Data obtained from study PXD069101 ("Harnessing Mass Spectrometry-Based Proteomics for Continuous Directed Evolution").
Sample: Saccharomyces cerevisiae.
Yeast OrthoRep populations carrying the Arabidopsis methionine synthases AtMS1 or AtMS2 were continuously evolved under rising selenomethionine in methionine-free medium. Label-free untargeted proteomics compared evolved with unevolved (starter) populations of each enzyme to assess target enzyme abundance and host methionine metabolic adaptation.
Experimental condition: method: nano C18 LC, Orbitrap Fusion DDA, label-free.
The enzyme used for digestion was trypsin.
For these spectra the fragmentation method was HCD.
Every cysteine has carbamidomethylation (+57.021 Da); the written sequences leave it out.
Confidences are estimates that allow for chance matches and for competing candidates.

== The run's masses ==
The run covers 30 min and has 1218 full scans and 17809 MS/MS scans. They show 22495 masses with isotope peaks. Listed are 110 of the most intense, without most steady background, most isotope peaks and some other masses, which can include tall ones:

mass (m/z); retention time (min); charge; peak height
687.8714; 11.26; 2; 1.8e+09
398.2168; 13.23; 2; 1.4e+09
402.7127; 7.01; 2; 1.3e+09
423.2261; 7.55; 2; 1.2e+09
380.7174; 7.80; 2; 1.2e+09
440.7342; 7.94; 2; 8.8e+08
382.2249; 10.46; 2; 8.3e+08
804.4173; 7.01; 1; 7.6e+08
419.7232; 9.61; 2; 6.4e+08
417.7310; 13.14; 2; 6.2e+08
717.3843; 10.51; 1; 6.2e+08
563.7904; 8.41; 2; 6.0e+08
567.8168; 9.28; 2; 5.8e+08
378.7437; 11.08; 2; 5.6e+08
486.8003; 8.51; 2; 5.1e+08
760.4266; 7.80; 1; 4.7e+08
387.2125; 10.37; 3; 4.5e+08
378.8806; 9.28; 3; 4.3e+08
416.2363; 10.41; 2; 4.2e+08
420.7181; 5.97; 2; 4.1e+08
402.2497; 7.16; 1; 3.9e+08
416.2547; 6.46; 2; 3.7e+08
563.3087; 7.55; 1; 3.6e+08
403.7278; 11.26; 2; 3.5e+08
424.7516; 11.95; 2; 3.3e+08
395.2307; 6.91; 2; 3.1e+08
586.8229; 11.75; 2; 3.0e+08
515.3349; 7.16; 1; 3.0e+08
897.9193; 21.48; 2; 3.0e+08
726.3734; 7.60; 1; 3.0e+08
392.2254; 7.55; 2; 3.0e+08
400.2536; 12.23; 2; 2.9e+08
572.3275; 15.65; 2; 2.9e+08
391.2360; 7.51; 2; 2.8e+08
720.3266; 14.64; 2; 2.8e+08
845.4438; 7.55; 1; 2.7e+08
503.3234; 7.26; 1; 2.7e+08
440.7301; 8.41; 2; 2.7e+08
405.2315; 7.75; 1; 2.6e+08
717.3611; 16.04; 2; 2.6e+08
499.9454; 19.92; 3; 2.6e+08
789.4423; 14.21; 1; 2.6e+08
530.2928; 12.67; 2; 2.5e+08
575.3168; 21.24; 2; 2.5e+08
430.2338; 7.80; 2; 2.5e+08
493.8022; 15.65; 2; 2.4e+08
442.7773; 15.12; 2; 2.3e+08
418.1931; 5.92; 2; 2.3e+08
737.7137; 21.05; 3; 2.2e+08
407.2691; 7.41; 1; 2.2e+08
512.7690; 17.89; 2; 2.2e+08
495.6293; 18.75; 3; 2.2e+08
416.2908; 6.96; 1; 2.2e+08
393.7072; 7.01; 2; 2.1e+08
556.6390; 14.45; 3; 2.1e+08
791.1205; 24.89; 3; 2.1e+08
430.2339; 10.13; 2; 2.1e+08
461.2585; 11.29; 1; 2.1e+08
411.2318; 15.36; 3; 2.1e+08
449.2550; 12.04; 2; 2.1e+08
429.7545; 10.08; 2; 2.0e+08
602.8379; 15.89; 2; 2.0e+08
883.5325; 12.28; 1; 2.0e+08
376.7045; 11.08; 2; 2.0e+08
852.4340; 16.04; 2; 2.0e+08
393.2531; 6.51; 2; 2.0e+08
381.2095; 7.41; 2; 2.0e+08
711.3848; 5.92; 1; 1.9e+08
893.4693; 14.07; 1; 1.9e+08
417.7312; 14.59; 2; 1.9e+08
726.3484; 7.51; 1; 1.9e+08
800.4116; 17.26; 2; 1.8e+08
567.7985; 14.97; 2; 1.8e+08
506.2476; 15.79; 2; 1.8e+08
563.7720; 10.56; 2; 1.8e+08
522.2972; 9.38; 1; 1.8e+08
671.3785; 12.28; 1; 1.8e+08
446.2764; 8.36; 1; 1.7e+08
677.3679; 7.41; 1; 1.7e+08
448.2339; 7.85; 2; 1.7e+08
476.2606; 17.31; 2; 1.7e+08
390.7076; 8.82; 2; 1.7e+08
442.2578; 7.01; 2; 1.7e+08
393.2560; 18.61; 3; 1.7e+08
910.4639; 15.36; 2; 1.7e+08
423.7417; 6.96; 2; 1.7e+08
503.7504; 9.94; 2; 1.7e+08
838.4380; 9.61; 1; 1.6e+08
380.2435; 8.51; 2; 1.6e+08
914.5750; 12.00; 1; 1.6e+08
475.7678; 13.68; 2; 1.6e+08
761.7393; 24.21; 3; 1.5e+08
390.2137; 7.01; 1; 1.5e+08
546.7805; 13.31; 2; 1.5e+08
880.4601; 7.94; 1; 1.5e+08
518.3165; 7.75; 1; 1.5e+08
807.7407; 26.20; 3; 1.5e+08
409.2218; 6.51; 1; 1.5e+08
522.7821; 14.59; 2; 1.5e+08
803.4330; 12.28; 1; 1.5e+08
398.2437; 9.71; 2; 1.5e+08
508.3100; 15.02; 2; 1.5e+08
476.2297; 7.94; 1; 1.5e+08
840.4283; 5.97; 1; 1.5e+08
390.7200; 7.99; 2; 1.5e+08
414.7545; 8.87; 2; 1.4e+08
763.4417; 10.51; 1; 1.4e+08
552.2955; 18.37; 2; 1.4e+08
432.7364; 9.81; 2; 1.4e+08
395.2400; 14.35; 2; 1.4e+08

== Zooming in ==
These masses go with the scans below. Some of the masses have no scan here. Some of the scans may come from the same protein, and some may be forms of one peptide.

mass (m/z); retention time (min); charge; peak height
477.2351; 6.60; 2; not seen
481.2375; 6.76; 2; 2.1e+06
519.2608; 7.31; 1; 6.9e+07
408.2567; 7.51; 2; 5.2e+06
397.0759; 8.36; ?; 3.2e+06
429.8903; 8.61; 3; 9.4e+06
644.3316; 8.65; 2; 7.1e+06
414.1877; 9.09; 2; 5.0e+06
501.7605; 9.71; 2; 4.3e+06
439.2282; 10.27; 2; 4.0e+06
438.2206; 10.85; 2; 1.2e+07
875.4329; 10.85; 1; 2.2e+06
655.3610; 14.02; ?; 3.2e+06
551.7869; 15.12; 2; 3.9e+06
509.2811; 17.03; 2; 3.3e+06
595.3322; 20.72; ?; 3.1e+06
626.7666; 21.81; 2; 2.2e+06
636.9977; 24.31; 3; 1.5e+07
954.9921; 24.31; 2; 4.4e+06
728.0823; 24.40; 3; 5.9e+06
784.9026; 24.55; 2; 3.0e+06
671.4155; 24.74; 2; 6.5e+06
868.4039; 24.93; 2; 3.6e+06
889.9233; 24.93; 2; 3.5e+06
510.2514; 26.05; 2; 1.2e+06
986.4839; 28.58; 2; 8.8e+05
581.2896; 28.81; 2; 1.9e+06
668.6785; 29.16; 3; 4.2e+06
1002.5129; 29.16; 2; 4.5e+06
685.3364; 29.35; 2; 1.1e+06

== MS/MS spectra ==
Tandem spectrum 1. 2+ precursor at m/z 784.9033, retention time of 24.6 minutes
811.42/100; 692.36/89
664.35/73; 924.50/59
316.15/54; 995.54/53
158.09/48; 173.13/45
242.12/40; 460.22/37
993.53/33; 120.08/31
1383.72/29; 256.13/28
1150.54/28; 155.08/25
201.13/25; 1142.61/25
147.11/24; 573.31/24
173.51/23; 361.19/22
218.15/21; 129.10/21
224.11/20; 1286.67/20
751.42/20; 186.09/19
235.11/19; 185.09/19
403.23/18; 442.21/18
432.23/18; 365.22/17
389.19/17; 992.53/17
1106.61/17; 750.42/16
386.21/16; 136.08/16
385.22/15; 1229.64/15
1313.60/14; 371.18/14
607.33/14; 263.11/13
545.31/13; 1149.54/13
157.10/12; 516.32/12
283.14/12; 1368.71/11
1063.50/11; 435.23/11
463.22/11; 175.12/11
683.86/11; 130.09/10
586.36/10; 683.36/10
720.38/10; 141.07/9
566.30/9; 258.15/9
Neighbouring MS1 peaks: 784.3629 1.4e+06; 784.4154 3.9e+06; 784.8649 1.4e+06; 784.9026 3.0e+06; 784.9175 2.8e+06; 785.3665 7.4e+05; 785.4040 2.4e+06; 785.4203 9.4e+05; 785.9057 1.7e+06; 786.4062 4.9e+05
Peak identities: 120.08 (imm(F)), 129.10 (y1-H2O), 130.09 (y1-NH3), 147.11 (y1), 155.08 (int PG), 158.09 (a2), 186.09 (b2), 201.13 (y2-NH3), 218.15 (y2), 224.11 (int PGS-H2O), 235.11 (int SF), 242.12 (int PGS), 283.14 (b3), 365.22 (y3), 389.19 (int PGSF), 460.22 (int PGSFA), 573.31 (int PGSFAL), 607.33 (y6), 664.35 (y7), 683.36 (y14-H2O++), 683.86 (y14-H2O++ isotope), 692.36 (y14++), 811.42 (y8), 924.50 (y9), 995.54 (y10), 1142.61 (y11), 1229.64 (y12), 1286.67 (y13), 1383.72 (y14)
Possible identities:
- NAPGSFALFGGNAFAK (very strong)
Protein: Mitochondrial GTP/GDP carrier protein 1 (GGC1, P38988)
Probably mixed in: SPAYSAYFDYLDR, charge 2, m/z 784.36; its peaks: 175.12 (y1), 185.09 (b2), 256.13 (b3), 403.23 (y3), 566.30 (y4), 1149.54 (y9)

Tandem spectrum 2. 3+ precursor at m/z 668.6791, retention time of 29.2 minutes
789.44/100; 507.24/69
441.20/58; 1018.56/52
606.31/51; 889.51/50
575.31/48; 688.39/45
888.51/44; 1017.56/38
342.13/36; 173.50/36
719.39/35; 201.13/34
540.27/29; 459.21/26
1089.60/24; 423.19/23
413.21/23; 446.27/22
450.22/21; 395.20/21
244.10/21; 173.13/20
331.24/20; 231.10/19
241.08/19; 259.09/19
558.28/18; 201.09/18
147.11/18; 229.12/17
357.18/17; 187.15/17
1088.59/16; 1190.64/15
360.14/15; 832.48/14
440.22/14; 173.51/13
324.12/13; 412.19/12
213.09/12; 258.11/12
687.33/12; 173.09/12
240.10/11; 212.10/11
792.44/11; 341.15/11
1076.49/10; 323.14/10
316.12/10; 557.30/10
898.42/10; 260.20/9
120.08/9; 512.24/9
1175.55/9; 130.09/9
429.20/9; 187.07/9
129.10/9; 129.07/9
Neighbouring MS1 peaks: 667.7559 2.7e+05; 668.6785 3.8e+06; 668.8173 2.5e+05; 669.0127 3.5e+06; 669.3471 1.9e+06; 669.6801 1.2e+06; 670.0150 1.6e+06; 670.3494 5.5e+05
Peak identities: 129.10 (y1-H2O), 130.09 (y1-NH3), 147.11 (y1), 173.09 (int TA), 173.13 (int TV-CO), 187.07 (int DA), 201.09 (int AE), 201.13 (int TV), 229.12 (int VE), 231.10 (a2), 240.10 (int EQ-H2O), 241.08 (b2-H2O), 258.11 (int EQ), 259.09 (b2), 260.20 (y2), 316.12 (int EDA), 331.24 (y3), 342.13 (b3-H2O), 357.18 (int VEQ), 360.14 (b3), 429.20 (int IEDA), 441.20 (b4-H2O), 446.27 (y4), 459.21 (b4), 540.27 (b5-H2O), 557.30 (y5-H2O), 558.28 (b5), 575.31 (y5), 687.33 (b6), 688.39 (y6), 789.44 (y7), 888.51 (y8), 889.51 (y8 isotope), 898.42 (b8-H2O), 1017.56 (y9), 1088.59 (y10)
Possible identities:
- EETVVEQTAEVTIEDALK (very strong)
Protein: Small ribosomal subunit protein eS12 (RPS12, P48589)

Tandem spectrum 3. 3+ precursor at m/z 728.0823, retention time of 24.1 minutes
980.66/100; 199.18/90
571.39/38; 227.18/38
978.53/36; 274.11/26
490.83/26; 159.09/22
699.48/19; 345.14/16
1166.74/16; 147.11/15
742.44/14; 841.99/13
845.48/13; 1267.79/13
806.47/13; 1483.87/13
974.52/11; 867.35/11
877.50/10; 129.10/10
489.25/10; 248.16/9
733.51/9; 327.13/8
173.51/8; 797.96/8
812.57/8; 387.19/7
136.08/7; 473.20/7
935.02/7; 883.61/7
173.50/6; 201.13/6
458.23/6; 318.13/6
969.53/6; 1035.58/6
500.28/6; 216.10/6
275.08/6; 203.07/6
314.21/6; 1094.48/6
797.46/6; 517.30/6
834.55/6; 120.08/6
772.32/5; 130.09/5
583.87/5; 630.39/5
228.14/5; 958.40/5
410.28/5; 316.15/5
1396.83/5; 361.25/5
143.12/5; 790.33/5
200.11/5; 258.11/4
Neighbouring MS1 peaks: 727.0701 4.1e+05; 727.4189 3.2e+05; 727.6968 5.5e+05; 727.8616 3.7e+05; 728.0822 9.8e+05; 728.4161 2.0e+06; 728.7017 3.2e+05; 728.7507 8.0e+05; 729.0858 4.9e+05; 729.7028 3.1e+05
Peak identities: none
Possible identities: not identified

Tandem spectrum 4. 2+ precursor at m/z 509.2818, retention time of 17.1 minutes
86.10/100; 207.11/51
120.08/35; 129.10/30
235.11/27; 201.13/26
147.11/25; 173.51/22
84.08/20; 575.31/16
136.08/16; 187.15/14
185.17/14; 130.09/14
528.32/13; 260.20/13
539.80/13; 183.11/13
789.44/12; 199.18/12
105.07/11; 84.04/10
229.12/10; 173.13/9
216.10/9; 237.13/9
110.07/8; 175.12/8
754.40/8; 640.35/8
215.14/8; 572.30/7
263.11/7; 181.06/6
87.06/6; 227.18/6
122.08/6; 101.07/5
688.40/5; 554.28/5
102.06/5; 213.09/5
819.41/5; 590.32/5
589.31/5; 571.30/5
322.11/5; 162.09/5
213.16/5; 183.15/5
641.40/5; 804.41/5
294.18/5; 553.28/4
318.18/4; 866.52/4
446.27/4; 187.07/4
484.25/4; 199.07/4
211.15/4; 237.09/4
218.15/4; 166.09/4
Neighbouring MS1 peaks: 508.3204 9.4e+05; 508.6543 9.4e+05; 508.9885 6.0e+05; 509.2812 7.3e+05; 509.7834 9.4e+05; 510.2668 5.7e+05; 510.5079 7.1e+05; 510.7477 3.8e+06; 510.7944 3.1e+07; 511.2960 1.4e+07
Compared with scan 2, the neutral mass is about 986.47 Da lighter. Recurring here: scan 2's y1, y2, y4, y5, y6 and y7.
Peak identities: 84.04 (imm(E-H2O)), 84.08 (imm(K-NH3)), 86.10 (imm(L/I)), 102.06 (a1), 129.10 (y1-H2O), 130.09 (y1-NH3), 147.11 (y1), 201.13 (a2), 229.12 (b2), 260.20 (y2), 446.27 (y4), 554.28 (b5-H2O), 572.30 (b5), 575.31 (y5), 688.40 (y6), 789.44 (y7)
Possible identities:
- EVTIEDALK (very strong)
Protein: Small ribosomal subunit protein eS12 (RPS12, P48589)

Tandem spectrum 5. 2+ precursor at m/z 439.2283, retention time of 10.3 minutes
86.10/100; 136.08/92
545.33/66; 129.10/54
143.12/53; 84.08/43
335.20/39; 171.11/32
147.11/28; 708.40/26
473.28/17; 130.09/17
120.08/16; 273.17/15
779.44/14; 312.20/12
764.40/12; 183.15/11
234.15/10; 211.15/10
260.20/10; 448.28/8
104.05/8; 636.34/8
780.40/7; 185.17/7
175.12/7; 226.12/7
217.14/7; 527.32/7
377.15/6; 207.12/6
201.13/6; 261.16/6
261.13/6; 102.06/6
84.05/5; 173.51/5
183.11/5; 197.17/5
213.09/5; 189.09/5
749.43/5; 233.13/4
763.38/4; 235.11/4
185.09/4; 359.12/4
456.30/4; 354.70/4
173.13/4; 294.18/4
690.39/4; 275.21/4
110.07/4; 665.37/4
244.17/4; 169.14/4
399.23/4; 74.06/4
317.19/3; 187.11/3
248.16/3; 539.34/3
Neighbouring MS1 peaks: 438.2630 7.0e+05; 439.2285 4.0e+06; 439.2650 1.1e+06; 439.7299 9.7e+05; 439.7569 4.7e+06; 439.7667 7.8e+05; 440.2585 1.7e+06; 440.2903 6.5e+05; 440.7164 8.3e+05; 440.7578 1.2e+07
Peak identities: 84.05 (imm(E-H2O)), 84.08 (imm(K-NH3)), 102.06 (imm(E)), 120.08 (imm(F)), 129.10 (y1-H2O), 130.09 (y1-NH3), 147.11 (y1), 185.09 (a2), 213.09 (b2), 275.21 (y2), 665.37 (y5), 780.40 (y6)
Possible identities:
- PDENFKK (very weak)
Protein: Peptidyl-prolyl cis-trans isomerase (CPR1, P14832), if the peptide is right

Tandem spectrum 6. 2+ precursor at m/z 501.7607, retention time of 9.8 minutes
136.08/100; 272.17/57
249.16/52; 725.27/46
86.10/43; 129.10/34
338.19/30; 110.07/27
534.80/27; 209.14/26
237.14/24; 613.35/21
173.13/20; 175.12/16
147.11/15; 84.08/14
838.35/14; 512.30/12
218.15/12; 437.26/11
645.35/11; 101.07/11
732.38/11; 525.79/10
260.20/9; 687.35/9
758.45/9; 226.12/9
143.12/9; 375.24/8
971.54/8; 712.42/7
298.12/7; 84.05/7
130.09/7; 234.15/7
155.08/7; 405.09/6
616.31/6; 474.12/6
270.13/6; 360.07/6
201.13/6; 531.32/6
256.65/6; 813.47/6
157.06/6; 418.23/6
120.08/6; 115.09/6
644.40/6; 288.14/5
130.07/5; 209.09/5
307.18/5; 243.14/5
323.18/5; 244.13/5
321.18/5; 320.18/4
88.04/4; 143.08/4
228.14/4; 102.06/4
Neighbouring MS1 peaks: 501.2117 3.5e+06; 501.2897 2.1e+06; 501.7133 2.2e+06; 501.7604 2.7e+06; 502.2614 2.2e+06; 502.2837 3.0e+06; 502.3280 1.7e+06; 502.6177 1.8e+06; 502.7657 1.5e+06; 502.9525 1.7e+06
Peak identities: 84.05 (imm(E-H2O)), 86.10 (imm(L/I)), 101.07 (imm(Q)), 102.06 (imm(E)), 115.09 (a2), 143.08 (b2), 175.12 (y1), 323.18 (y5++), 645.35 (y5), 732.38 (y6)
Possible identities:
- AAQSPEMIR (strong)
Protein: 4-aminobutyrate aminotransferase (UGA1, P17649)
Probably mixed in: DKNLLAEAK, charge 2, m/z 501.29; its peaks: 147.11 (y1), 218.15 (y2), 244.13 (b2), 418.23 (y4), 531.32 (y5), 644.40 (y6), 758.45 (y7)

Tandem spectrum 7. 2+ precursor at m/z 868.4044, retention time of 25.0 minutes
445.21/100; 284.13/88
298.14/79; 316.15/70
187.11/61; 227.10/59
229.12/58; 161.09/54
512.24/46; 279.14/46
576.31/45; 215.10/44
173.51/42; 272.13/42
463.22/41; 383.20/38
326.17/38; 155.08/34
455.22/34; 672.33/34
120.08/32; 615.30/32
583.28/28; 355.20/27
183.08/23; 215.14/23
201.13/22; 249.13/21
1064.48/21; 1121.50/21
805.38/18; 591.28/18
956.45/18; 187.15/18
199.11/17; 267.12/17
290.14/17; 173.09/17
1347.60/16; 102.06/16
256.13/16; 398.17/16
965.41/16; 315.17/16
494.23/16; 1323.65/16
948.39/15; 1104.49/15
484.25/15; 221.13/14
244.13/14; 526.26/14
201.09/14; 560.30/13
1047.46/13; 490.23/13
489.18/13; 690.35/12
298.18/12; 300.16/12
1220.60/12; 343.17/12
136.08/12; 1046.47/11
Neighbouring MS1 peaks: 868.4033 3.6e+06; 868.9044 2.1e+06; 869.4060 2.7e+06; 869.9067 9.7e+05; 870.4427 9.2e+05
Peak identities: 102.06 (imm(E)), 120.08 (imm(F)), 155.08 (int GP), 161.09 (y2), 173.09 (int EA-CO), 183.08 (int EA-H2O), 187.11 (a2), 199.11 (int PE-CO), 201.09 (int EA), 201.13 (int VT), 215.10 (b2), 221.13 (int TF-CO), 227.10 (int PE), 229.12 (int EV), 249.13 (int TF), 272.13 (y3-H2O), 284.13 (int GPE), 290.14 (y3), 298.14 (b3-H2O), 300.16 (int VEA), 316.15 (b3), 326.17 (int PEV), 343.17 (int LND), 383.20 (int VGPE), 445.21 (b4-H2O), 455.22 (int PEVE), 463.22 (b4), 489.18 (int NDCV), 490.23 (int FLND), 526.26 (int PEVEA), 576.31 (b5), 615.30 (y6), 672.33 (y7), 690.35 (b6), 805.38 (b7), 948.39 (b8-NH3), 965.41 (b8), 1046.47 (b9-H2O), 1047.46 (b9-NH3), 1064.48 (b9), 1104.49 (b10-NH3), 1121.50 (b10), 1347.60 (b12)
Possible identities:
- DVTFLNDCVGPEVEAA (very strong)
Protein: Phosphoglycerate kinase (PGK1, P00560)

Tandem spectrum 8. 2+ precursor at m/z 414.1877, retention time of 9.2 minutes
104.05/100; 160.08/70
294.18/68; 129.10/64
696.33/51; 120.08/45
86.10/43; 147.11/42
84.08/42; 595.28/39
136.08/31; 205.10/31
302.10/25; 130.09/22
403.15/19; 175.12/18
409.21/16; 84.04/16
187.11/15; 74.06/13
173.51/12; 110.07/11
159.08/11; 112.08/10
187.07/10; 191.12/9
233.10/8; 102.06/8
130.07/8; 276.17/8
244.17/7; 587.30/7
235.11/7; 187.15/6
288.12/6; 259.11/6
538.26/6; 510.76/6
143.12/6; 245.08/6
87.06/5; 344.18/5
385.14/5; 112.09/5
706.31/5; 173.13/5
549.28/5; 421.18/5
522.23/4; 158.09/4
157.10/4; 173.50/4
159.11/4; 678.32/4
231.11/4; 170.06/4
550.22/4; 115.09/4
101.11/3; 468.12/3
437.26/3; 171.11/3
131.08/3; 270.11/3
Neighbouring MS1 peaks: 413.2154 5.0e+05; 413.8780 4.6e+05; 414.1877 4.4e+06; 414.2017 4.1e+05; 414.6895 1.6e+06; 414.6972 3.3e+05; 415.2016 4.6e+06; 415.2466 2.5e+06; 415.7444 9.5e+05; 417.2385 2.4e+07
Peak identities: 74.06 (imm(T)), 84.04 (imm(E-H2O)), 84.08 (imm(K-NH3)), 101.11 (imm(K)), 102.06 (imm(E)), 104.05 (imm(M)), 120.08 (imm(F)), 129.10 (y1-H2O), 130.09 (y1-NH3), 131.08 (int TG-CO), 147.11 (y1), 159.08 (int TG), 187.07 (int GE), 205.10 (a2), 233.10 (b2), 245.08 (int ED), 270.11 (int TGE-H2O), 276.17 (y2-H2O), 288.12 (int TGE), 294.18 (y2), 302.10 (int GED), 403.15 (int TGED), 409.21 (y3), 538.26 (y4), 595.28 (y5), 678.32 (y6-H2O), 696.33 (y6)
Possible identities:
- MTGEDFK (very strong)
Protein: Pyridoxal 5'-phosphate synthase subunit SNZ1 (SNZ1, Q03148)

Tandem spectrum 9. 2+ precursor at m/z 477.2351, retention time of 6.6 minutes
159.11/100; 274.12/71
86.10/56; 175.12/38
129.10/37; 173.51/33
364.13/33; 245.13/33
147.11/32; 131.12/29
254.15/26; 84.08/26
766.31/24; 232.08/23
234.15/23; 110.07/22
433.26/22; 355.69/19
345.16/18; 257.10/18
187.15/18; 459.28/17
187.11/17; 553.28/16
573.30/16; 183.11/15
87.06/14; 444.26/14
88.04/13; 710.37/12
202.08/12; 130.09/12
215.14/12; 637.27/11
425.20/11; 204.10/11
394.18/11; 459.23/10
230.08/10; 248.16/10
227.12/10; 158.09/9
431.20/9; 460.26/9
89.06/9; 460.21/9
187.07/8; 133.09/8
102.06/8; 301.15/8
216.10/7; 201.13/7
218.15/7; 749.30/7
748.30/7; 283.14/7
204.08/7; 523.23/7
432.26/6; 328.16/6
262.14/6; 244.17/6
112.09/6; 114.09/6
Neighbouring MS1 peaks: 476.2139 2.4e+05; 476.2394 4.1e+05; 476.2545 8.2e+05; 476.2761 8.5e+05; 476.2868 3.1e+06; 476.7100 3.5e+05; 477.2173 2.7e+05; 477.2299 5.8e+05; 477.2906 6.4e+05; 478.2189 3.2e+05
Peak identities: 87.06 (a1), 102.06 (imm(E)), 110.07 (imm(H)), 112.09 (imm(R-NH3)), 158.09 (y1-NH3), 175.12 (y1), 216.10 (a2), 355.69 (y6++), 364.13 (b3-NH3), 444.26 (y4), 573.30 (y5), 710.37 (y6)
Possible identities:
- NEHETAPR (moderate)
Protein: Long-chain-fatty-acid--CoA ligase 1 (FAA1, P30624) (or a close relative), if the peptide is right

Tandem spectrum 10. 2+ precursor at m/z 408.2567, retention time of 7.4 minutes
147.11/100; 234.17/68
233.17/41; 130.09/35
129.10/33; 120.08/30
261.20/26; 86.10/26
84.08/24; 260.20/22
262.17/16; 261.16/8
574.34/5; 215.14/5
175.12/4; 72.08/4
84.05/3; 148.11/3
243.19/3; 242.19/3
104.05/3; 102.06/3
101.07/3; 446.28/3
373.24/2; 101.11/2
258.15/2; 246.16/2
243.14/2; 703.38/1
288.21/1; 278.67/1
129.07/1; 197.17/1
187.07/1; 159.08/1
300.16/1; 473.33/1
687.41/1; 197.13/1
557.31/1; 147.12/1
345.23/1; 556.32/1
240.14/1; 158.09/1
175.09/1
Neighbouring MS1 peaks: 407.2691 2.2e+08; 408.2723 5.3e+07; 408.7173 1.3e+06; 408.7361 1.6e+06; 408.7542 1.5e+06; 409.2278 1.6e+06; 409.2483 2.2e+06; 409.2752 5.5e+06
Peak identities: 84.05 (imm(E-H2O)), 84.08 (imm(K-NH3)), 86.10 (imm(L/I)), 101.11 (a1), 102.06 (imm(E)), 129.10 (y1-H2O), 130.09 (y1-NH3), 147.11 (y1), 242.19 (b2), 260.20 (y2), 687.41 (y6)
Possible identities:
- KLENAIK (weak)
- QILSNLK (very weak)

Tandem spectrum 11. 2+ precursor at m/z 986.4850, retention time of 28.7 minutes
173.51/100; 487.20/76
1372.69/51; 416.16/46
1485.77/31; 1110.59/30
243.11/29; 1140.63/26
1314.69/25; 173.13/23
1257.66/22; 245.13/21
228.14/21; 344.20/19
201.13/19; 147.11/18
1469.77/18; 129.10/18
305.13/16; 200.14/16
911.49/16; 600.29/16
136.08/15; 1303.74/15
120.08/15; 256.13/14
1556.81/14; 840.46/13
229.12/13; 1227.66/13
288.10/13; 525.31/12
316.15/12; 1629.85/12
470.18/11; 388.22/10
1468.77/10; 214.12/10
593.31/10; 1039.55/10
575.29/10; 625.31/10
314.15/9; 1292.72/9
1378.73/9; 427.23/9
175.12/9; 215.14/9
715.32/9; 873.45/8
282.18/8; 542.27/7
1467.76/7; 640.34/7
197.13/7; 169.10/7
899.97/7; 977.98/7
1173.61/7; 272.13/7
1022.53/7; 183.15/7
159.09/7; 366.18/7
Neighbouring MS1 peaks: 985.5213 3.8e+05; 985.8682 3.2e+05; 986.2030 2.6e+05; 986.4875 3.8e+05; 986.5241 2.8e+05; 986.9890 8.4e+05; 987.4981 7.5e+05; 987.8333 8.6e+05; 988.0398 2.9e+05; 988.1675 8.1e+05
Peak identities: 120.08 (imm(F)), 129.10 (y1-H2O), 136.08 (imm(Y)), 147.11 (y1), 173.13 (int SI-CO), 201.13 (int SI), 229.12 (int ID), 243.11 (int NQ), 288.10 (b2), 314.15 (int NQA), 316.15 (int SID), 416.16 (b3), 427.23 (int NQAI), 470.18 (b4-NH3), 487.20 (b4), 525.31 (y4), 600.29 (b5), 640.34 (y5), 715.32 (b6), 840.46 (y7), 899.97 (y16++), 911.49 (y8), 977.98 (precursor-NH3++), 1022.53 (y9-NH3), 1039.55 (y9), 1110.59 (y10), 1257.66 (y11), 1372.69 (y12), 1467.76 (y13-H2O), 1468.77 (y13-H2O isotope), 1485.77 (y13), 1556.81 (y14)
Possible identities:
- [Acetyl]-MNQAIDFAQASIDSYKK (very strong)
Protein: Carboxypeptidase Y inhibitor (TFS1, P14306)

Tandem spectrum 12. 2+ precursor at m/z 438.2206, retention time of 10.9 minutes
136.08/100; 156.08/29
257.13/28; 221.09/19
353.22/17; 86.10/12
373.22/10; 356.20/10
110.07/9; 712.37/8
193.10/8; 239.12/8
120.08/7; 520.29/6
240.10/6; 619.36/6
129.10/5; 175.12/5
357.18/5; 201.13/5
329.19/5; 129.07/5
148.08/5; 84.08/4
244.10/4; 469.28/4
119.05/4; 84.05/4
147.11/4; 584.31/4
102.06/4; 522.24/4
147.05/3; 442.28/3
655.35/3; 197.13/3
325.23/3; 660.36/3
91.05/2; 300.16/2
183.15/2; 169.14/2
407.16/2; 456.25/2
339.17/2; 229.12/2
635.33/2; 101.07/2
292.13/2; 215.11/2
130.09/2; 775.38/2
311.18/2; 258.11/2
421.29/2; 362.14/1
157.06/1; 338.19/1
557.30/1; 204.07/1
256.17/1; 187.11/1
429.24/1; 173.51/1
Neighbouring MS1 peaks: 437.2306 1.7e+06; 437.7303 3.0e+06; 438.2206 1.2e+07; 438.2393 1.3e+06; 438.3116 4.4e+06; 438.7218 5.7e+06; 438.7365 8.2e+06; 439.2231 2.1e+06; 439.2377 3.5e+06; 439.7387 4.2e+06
Peak identities: 86.10 (imm(L/I)), 101.07 (int GA-CO), 110.07 (imm(H)), 129.07 (int GA), 136.08 (imm(Y)), 156.08 (y1), 193.10 (a2), 201.13 (int VT), 221.09 (b2), 229.12 (int DI), 239.12 (y2-H2O), 244.10 (int GAD), 257.13 (y2), 292.13 (b3), 300.16 (int ADI), 338.19 (y3-H2O), 356.20 (y3), 357.18 (int GADI), 407.16 (b4), 429.24 (int DIVT), 469.28 (y4), 584.31 (y5), 655.35 (y6), 712.37 (y7)
Possible identities:
- YGADIVTH (very strong)
Protein: Homocysteine/cysteine synthase (MET17, P06106)

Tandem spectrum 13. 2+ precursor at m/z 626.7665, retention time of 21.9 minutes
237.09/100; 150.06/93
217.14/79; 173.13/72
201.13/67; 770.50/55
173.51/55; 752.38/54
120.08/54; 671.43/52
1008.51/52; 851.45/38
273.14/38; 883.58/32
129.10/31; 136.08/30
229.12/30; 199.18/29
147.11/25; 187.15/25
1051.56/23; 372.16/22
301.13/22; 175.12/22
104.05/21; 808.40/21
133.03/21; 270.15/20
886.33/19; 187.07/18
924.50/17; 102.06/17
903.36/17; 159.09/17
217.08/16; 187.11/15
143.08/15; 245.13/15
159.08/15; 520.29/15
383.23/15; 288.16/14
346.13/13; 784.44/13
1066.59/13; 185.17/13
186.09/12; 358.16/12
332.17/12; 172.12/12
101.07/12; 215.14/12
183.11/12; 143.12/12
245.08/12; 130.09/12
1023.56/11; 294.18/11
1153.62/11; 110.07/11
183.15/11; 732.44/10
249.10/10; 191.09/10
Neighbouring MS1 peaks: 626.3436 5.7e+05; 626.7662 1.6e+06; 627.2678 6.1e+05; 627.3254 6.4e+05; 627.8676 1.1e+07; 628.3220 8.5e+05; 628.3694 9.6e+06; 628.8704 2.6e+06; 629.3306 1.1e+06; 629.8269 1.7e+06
Peak identities: 102.06 (imm(E)), 104.05 (imm(M)), 150.06 (y1), 159.09 (imm(W)), 237.09 (y2), 273.14 (a2), 301.13 (b2), 332.17 (y3-H2O), 346.13 (int ETD), 358.16 (b3), 886.33 (b8-NH3), 903.36 (b8)
Possible identities:
- NWGAETDELSM (very strong)
Protein: Small ribosomal subunit protein eS12 (RPS12, P48589)

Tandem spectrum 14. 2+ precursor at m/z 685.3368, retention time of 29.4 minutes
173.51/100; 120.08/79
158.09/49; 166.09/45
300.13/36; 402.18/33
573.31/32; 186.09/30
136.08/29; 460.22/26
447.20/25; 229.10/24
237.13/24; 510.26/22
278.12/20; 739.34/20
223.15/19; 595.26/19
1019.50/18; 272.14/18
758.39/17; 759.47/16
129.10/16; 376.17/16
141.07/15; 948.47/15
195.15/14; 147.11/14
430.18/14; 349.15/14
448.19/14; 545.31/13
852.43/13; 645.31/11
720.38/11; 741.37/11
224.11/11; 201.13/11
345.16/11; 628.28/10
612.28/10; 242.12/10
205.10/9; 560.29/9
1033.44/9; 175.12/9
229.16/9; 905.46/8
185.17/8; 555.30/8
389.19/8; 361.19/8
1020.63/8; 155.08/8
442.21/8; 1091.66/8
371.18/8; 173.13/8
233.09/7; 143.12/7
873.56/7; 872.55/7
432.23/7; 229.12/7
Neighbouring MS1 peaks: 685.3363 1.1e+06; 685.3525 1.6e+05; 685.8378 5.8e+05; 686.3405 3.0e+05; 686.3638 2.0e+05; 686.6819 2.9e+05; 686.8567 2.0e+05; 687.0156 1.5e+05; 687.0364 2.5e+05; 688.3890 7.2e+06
Against scan 1, this peptide measures about 199.13 Da lighter. The peaks in common include that scan's b2. Shifted by that mass: scan 1's y3 to 166.09 (y1 here), y8 to 612.28 (y6 here).
Peak identities: 120.08 (imm(F)), 158.09 (a2), 166.09 (y1), 186.09 (b2), 224.11 (int PGS-H2O), 229.10 (int GGN), 237.13 (y2), 242.12 (int PGS), 300.13 (int GGNA), 376.17 (int FGGN), 389.19 (int PGSF), 448.19 (y5-NH3), 460.22 (int PGSFA), 573.31 (int PGSFAL), 595.26 (y6-NH3), 612.28 (y6), 628.28 (b7-NH3), 645.31 (b7), 741.37 (b8-NH3), 758.39 (b8), 905.46 (b9), 1019.50 (b11)
Possible identities:
- NAPGSFALFGGNAF (very strong)
Protein: Mitochondrial GTP/GDP carrier protein 1 (GGC1, P38988)

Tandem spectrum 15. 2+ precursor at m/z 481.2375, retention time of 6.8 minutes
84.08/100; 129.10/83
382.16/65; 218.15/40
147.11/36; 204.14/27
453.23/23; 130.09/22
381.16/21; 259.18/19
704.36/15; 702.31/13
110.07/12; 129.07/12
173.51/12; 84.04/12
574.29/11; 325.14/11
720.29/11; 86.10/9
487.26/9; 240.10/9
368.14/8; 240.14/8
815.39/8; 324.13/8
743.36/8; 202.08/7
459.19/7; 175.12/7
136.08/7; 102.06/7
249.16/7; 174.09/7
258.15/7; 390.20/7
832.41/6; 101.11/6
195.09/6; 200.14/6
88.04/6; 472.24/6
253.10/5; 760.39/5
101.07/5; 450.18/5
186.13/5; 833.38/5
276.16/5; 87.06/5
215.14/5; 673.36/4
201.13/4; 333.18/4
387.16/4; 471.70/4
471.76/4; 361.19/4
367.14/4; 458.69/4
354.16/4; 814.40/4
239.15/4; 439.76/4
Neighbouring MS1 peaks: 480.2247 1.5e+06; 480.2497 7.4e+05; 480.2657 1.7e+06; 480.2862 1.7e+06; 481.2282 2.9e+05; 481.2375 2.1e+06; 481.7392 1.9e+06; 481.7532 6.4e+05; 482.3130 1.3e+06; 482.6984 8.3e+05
Peak identities: 84.04 (imm(E-H2O)), 84.08 (imm(K-NH3)), 86.10 (imm(L/I)), 87.06 (imm(N)), 101.07 (imm(Q)), 101.11 (imm(K)), 102.06 (a1), 129.10 (y1-H2O), 130.09 (y1-NH3), 147.11 (y1), 240.10 (b2-H2O), 258.15 (y2-H2O), 276.16 (y2), 390.20 (y3), 459.19 (b4), 704.36 (y6), 814.40 (y7-H2O), 815.39 (y7-NH3), 832.41 (y7)
Possible identities:
- EQSNLNEK (strong)
Protein: RNA polymerase-associated protein CTR9 (CTR9, P89105)
Probably mixed in: NSSVSPNEK, charge 2, m/z 481.23; its peaks: 202.08 (b2), 487.26 (y4), 574.29 (y5), 673.36 (y6), 760.39 (y7)

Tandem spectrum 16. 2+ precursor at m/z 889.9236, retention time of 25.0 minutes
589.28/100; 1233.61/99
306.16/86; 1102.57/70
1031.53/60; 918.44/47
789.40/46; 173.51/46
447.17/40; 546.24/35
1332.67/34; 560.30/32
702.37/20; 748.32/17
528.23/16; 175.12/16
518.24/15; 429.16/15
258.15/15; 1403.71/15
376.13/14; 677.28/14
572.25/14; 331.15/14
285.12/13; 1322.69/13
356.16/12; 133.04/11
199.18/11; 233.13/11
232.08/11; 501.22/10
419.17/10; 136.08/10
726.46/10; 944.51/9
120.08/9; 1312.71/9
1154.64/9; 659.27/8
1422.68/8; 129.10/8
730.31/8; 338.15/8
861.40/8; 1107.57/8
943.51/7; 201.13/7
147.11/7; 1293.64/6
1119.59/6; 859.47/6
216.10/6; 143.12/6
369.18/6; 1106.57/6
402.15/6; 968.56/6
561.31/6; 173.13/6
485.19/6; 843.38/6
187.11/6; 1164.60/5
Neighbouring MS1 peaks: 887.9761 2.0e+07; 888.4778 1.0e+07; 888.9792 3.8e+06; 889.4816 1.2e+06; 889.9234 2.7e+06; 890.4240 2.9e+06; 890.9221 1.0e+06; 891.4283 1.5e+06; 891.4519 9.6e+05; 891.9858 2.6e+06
Peak identities: 133.04 (imm(C(cam))), 173.13 (int SI-CO), 175.12 (y1), 201.13 (int SI), 216.10 (b3), 232.08 (int AC), 306.16 (y2), 331.15 (int CAV), 376.13 (b4), 419.17 (a5), 429.16 (b5-H2O), 447.17 (b5), 518.24 (a6), 528.23 (b6-H2O), 546.24 (b6), 572.25 (y5-NH3), 589.28 (y5), 659.27 (b7-H2O), 677.28 (b7), 702.37 (y6), 730.31 (b8-H2O), 748.32 (b8), 789.40 (y7), 861.40 (b9), 918.44 (y8), 1031.53 (y9), 1102.57 (y10), 1233.61 (y11), 1332.67 (y12), 1403.71 (y13)
Possible identities:
- SGACAVMALESIPADMR (very strong)
Protein: Pyridoxal 5'-phosphate synthase subunit SNZ1 (SNZ1, Q03148)

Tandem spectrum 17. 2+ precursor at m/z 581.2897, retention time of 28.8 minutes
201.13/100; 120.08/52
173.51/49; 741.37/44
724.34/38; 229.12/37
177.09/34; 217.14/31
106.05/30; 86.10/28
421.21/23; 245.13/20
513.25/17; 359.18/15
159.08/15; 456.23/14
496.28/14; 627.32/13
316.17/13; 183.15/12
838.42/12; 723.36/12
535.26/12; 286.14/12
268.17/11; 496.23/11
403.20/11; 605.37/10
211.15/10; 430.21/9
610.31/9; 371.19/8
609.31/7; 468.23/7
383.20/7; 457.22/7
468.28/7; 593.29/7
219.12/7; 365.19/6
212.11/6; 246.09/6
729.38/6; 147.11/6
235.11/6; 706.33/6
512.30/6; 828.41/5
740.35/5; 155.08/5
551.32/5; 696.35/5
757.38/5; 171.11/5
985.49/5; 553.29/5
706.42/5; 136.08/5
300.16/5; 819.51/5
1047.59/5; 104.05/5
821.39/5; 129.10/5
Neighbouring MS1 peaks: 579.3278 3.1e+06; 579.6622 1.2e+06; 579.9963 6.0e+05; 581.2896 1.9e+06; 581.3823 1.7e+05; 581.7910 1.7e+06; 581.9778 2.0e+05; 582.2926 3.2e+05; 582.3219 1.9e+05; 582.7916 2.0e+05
Peak identities: 86.10 (imm(L/I)), 104.05 (imm(M)), 106.05 (y1), 120.08 (imm(F)), 155.08 (int GP), 159.08 (y2-H2O), 171.11 (int LG), 177.09 (y2), 183.15 (int PL-CO), 201.13 (a2), 211.15 (int PL), 212.11 (int NP), 217.14 (int PF-CO), 219.12 (int FA), 229.12 (b2), 245.13 (int PF), 246.09 (int MN), 268.17 (int LGP), 286.14 (b3), 316.17 (int PFA), 359.18 (int LMN), 365.19 (b4-H2O), 383.20 (b4), 403.20 (y4-H2O), 421.21 (y4), 430.21 (int NPFA), 456.23 (int PLMN), 468.28 (a5), 496.28 (b5), 535.26 (y5), 553.29 (int PLMNP), 609.31 (b6-H2O), 627.32 (b6), 723.36 (b7-H2O), 724.34 (b7-NH3), 741.37 (b7), 821.39 (b8-NH3), 838.42 (b8), 985.49 (b9)
Possible identities:
- DLGPLMNPFAS (very strong)
Protein: Homocysteine/cysteine synthase (MET17, P06106)

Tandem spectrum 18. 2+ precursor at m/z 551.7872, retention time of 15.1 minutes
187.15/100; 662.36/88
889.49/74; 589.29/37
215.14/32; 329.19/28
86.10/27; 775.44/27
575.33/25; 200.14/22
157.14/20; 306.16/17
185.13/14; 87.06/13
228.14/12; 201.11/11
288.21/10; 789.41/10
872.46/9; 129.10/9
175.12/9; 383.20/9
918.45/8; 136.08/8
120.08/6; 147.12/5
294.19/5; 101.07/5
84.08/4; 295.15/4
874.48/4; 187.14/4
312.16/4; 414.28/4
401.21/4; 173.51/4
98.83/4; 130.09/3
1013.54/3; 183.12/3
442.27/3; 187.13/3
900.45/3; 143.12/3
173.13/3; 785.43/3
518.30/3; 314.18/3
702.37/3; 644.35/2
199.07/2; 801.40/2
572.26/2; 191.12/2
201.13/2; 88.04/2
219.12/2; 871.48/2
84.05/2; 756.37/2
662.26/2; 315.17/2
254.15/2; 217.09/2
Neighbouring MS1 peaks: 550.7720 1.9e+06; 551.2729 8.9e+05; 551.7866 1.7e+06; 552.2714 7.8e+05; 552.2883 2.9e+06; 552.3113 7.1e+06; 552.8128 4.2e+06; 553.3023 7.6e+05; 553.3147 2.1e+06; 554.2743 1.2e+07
Compared with scan 16, the neutral mass is about 676.27 Da lighter. Shared peaks include that scan's y1, y2, y5, y6, y7 and y8. Moved by the same mass: that scan's b9 to 185.13 (b2 here).
Peak identities: 84.05 (imm(E-H2O)), 86.10 (imm(L/I)), 88.04 (imm(D)), 157.14 (a2), 175.12 (y1), 185.13 (b2), 295.15 (y5++), 306.16 (y2), 314.18 (b3), 383.20 (b4-H2O), 401.21 (b4), 572.26 (y5-NH3), 589.29 (y5), 702.37 (y6), 789.41 (y7), 918.45 (y8)
Possible identities:
- ALESIPADMR (very strong)
Protein: Pyridoxal 5'-phosphate synthase subunit SNZ1 (SNZ1, Q03148)

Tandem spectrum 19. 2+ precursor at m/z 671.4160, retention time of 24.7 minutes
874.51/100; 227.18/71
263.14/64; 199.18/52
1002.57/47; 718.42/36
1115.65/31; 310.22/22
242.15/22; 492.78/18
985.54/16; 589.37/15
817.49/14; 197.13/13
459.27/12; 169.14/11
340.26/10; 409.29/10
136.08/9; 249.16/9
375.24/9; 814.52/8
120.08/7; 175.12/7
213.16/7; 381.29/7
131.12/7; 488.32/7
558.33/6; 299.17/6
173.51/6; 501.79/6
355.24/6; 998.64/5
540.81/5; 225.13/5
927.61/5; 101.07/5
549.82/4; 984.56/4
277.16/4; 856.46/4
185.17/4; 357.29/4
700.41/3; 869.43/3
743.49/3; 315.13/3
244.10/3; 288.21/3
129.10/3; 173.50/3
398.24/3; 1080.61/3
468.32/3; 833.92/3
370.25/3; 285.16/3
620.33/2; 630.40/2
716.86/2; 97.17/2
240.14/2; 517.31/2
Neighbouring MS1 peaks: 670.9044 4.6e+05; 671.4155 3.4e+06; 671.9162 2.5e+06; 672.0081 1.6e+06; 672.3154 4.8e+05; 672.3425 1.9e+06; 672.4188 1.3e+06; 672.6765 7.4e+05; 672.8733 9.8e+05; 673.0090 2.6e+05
Peak identities: 101.07 (imm(Q)), 175.12 (y1), 199.18 (a2), 227.18 (b2), 242.15 (int LQ), 285.16 (int QGV), 288.21 (y2), 299.17 (int LQG), 340.26 (b3), 355.24 (int LLQ), 375.24 (y3), 398.24 (int LQGV), 468.32 (b4), 488.32 (y4), 492.78 (y9-H2O++), 501.79 (y9++), 549.82 (y10-NH3++), 558.33 (y10++), 589.37 (y5), 700.41 (y6-H2O), 718.42 (y6), 817.49 (y7), 874.51 (y8), 984.56 (y9-H2O), 985.54 (y9-NH3), 1002.57 (y9), 1115.65 (y10)
Possible identities:
- LLLQGVETLSLR (very strong)
Protein: Homocysteine/cysteine synthase (MET17, P06106)

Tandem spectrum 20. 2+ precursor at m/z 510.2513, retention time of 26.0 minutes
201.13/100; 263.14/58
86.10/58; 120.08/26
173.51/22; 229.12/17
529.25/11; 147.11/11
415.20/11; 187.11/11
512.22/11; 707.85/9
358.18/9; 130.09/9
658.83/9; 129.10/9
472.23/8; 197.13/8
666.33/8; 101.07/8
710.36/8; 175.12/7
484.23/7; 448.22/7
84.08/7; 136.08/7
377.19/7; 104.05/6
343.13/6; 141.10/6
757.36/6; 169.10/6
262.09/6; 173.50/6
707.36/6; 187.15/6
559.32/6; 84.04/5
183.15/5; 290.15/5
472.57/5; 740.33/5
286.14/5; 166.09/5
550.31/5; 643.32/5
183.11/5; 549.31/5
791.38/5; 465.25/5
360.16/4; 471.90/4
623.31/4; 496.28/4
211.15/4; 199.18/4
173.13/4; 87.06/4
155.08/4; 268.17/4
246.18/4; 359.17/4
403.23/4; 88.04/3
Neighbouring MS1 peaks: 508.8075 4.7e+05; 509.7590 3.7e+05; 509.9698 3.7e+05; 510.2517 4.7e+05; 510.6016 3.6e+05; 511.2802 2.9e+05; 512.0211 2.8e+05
Against scan 17, this peptide measures about 142.08 Da lighter. The peaks in common include scan 17's b2, b3 and b5.
Peak identities: 86.10 (imm(L/I)), 87.06 (imm(N)), 88.04 (a1), 104.05 (imm(M)), 120.08 (imm(F)), 155.08 (int GP), 166.09 (y1), 183.15 (int PL-CO), 201.13 (a2), 211.15 (int PL), 229.12 (b2), 262.09 (int M[Oxidation]N), 263.14 (y2), 268.17 (int LGP), 286.14 (b3), 358.18 (int PLM[Oxidation]), 359.17 (y3-H2O), 360.16 (y3-NH3), 377.19 (y3), 415.20 (int GPLM[Oxidation]), 496.28 (b5), 643.32 (b6), 740.33 (b7-NH3), 757.36 (b7), 791.38 (y7)
Possible identities:
- DLGPLM[Oxidation]NPF (very strong)
Protein: Homocysteine/cysteine synthase (MET17, P06106)

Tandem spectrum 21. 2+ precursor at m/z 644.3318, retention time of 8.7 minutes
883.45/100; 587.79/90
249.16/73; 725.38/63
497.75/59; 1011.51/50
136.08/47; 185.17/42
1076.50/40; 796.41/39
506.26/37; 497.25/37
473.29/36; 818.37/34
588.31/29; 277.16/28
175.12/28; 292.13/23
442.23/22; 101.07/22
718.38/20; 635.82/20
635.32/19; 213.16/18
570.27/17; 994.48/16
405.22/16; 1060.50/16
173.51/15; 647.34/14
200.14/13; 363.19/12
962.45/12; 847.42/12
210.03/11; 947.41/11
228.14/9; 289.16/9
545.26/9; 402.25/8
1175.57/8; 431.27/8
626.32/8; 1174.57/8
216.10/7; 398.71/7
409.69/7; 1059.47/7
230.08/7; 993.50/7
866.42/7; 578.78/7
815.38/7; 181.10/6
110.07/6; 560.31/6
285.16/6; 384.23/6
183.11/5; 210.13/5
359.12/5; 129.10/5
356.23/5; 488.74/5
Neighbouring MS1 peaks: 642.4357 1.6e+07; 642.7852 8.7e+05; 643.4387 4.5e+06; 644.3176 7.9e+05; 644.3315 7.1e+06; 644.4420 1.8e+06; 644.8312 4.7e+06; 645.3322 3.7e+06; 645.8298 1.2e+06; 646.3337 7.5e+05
Peak identities: 101.07 (imm(Q)), 110.07 (imm(H)), 136.08 (imm(Y)), 175.12 (y1), 200.14 (int IN-CO), 216.10 (int QS), 228.14 (int IN), 249.16 (a2), 277.16 (b2), 289.16 (y2), 292.13 (int YQ), 363.19 (y6++), 398.71 (y7++), 402.25 (y3), 405.22 (b3), 442.23 (y8++), 473.29 (y4), 497.25 (y9-H2O++), 497.75 (y9-NH3++), 506.26 (y9++), 578.78 (y10-H2O++), 587.79 (y10++), 588.31 (y5), 635.82 (precursor-NH3++), 725.38 (y6), 796.41 (y7), 815.38 (b7), 866.42 (y8-NH3), 883.45 (y8), 993.50 (y9-H2O), 994.48 (y9-NH3), 1011.51 (y9), 1174.57 (y10), 1175.57 (y10 isotope)
Possible identities:
- IYQSAHDAINR (very strong)
Protein: Long-chain-fatty-acid--CoA ligase 1 (FAA1, P30624)

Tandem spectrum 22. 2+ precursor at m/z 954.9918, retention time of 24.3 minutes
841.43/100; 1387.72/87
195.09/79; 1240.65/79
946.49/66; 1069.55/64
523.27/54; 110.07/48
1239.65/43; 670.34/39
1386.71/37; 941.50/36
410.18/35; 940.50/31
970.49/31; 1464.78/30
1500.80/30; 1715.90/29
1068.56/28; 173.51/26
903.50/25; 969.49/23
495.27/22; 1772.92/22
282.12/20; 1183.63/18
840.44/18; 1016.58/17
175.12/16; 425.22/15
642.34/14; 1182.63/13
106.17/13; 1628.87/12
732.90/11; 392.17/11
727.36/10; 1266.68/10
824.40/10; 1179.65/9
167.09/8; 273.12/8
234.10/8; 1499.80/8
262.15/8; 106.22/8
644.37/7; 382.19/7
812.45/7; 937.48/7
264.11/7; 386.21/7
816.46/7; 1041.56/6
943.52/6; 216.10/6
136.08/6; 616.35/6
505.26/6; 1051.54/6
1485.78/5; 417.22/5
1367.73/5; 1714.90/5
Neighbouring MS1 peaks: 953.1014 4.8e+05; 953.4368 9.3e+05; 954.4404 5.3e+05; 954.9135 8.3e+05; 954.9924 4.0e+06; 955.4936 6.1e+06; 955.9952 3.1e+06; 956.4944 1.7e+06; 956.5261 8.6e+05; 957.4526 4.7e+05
Peak identities: 110.07 (imm(H)), 136.08 (imm(Y)), 167.09 (a2), 175.12 (y1), 195.09 (b2), 216.10 (int SQ), 262.15 (y2), 264.11 (b3-H2O), 273.12 (int GSQ), 282.12 (b3), 382.19 (a4), 386.21 (int GSQL), 392.17 (b4-H2O), 410.18 (b4), 417.22 (int VPGY), 425.22 (y3), 495.27 (a5), 505.26 (b5-H2O), 523.27 (b5), 642.34 (a6), 670.34 (b6), 727.36 (b7), 812.45 (a8), 840.44 (b8), 841.43 (y7), 940.50 (y8), 941.50 (y8 isotope), 946.49 (precursor-NH3++), 969.49 (b9), 1068.56 (b10), 1069.55 (y9), 1182.63 (y10), 1183.63 (y10 isotope), 1239.65 (y11), 1386.71 (y12), 1499.80 (y13), 1714.90 (y15)
Possible identities:
- HGSQLFGLEVPGYVYSR (very strong)
Protein: Homocysteine/cysteine synthase (MET17, P06106)

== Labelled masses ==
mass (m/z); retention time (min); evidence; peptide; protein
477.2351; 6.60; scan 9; NEHETAPR (uncertain); FAA1 (or a close relative), if the peptide is right
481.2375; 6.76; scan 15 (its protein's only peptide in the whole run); EQSNLNEK; CTR9 (rests on one peptide)
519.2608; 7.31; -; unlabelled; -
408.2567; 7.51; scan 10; KLENAIK (only a guess); -
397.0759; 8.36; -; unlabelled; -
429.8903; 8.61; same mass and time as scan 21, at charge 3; IYQSAHDAINR; FAA1
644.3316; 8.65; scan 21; IYQSAHDAINR; FAA1
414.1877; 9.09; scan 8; MTGEDFK; SNZ1
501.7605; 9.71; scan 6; AAQSPEMIR; UGA1
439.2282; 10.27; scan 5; PDENFKK (only a guess); CPR1, if the peptide is right
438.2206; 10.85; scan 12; YGADIVTH; MET17
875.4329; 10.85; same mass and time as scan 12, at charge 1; YGADIVTH; MET17
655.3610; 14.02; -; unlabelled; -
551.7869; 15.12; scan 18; ALESIPADMR; SNZ1
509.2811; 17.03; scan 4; EVTIEDALK; RPS12
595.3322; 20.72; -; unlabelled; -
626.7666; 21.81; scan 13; NWGAETDELSM; RPS12
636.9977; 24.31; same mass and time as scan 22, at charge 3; HGSQLFGLEVPGYVYSR; MET17
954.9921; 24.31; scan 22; HGSQLFGLEVPGYVYSR; MET17
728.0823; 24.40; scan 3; unlabelled; -
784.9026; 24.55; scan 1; NAPGSFALFGGNAFAK; GGC1
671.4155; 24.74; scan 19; LLLQGVETLSLR; MET17
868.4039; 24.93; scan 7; DVTFLNDCVGPEVEAA; PGK1
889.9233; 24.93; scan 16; SGACAVMALESIPADMR; SNZ1
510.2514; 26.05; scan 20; DLGPLM[Oxidation]NPF; MET17
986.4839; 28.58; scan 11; [Acetyl]-MNQAIDFAQASIDSYKK; TFS1
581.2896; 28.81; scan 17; DLGPLMNPFAS; MET17
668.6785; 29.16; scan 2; EETVVEQTAEVTIEDALK; RPS12
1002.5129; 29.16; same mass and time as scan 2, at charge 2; EETVVEQTAEVTIEDALK; RPS12
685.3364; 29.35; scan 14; NAPGSFALFGGNAF; GGC1

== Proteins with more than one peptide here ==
- Scans 1 and 14: 2 peptides of Mitochondrial GTP/GDP carrier protein 1 (GGC1, P38988). These scans cover residues 181-196 of its 300 residues.
- Scans 2, 4 and 13: 3 peptides of Small ribosomal subunit protein eS12 (RPS12, P48589). These scans cover residues 12-29 and 125-135 of its 143 residues.
- Scans 8, 16 and 18: 3 peptides of Pyridoxal 5'-phosphate synthase subunit SNZ1 (SNZ1, Q03148). These scans cover residues 1-7 and 36-52 of its 297 residues.
- Scans 12, 17, 19, 20 and 22: 5 peptides of Homocysteine/cysteine synthase (MET17, P06106). These scans cover residues 42-58, 198-205, 272-282 and 284-295 of its 444 residues.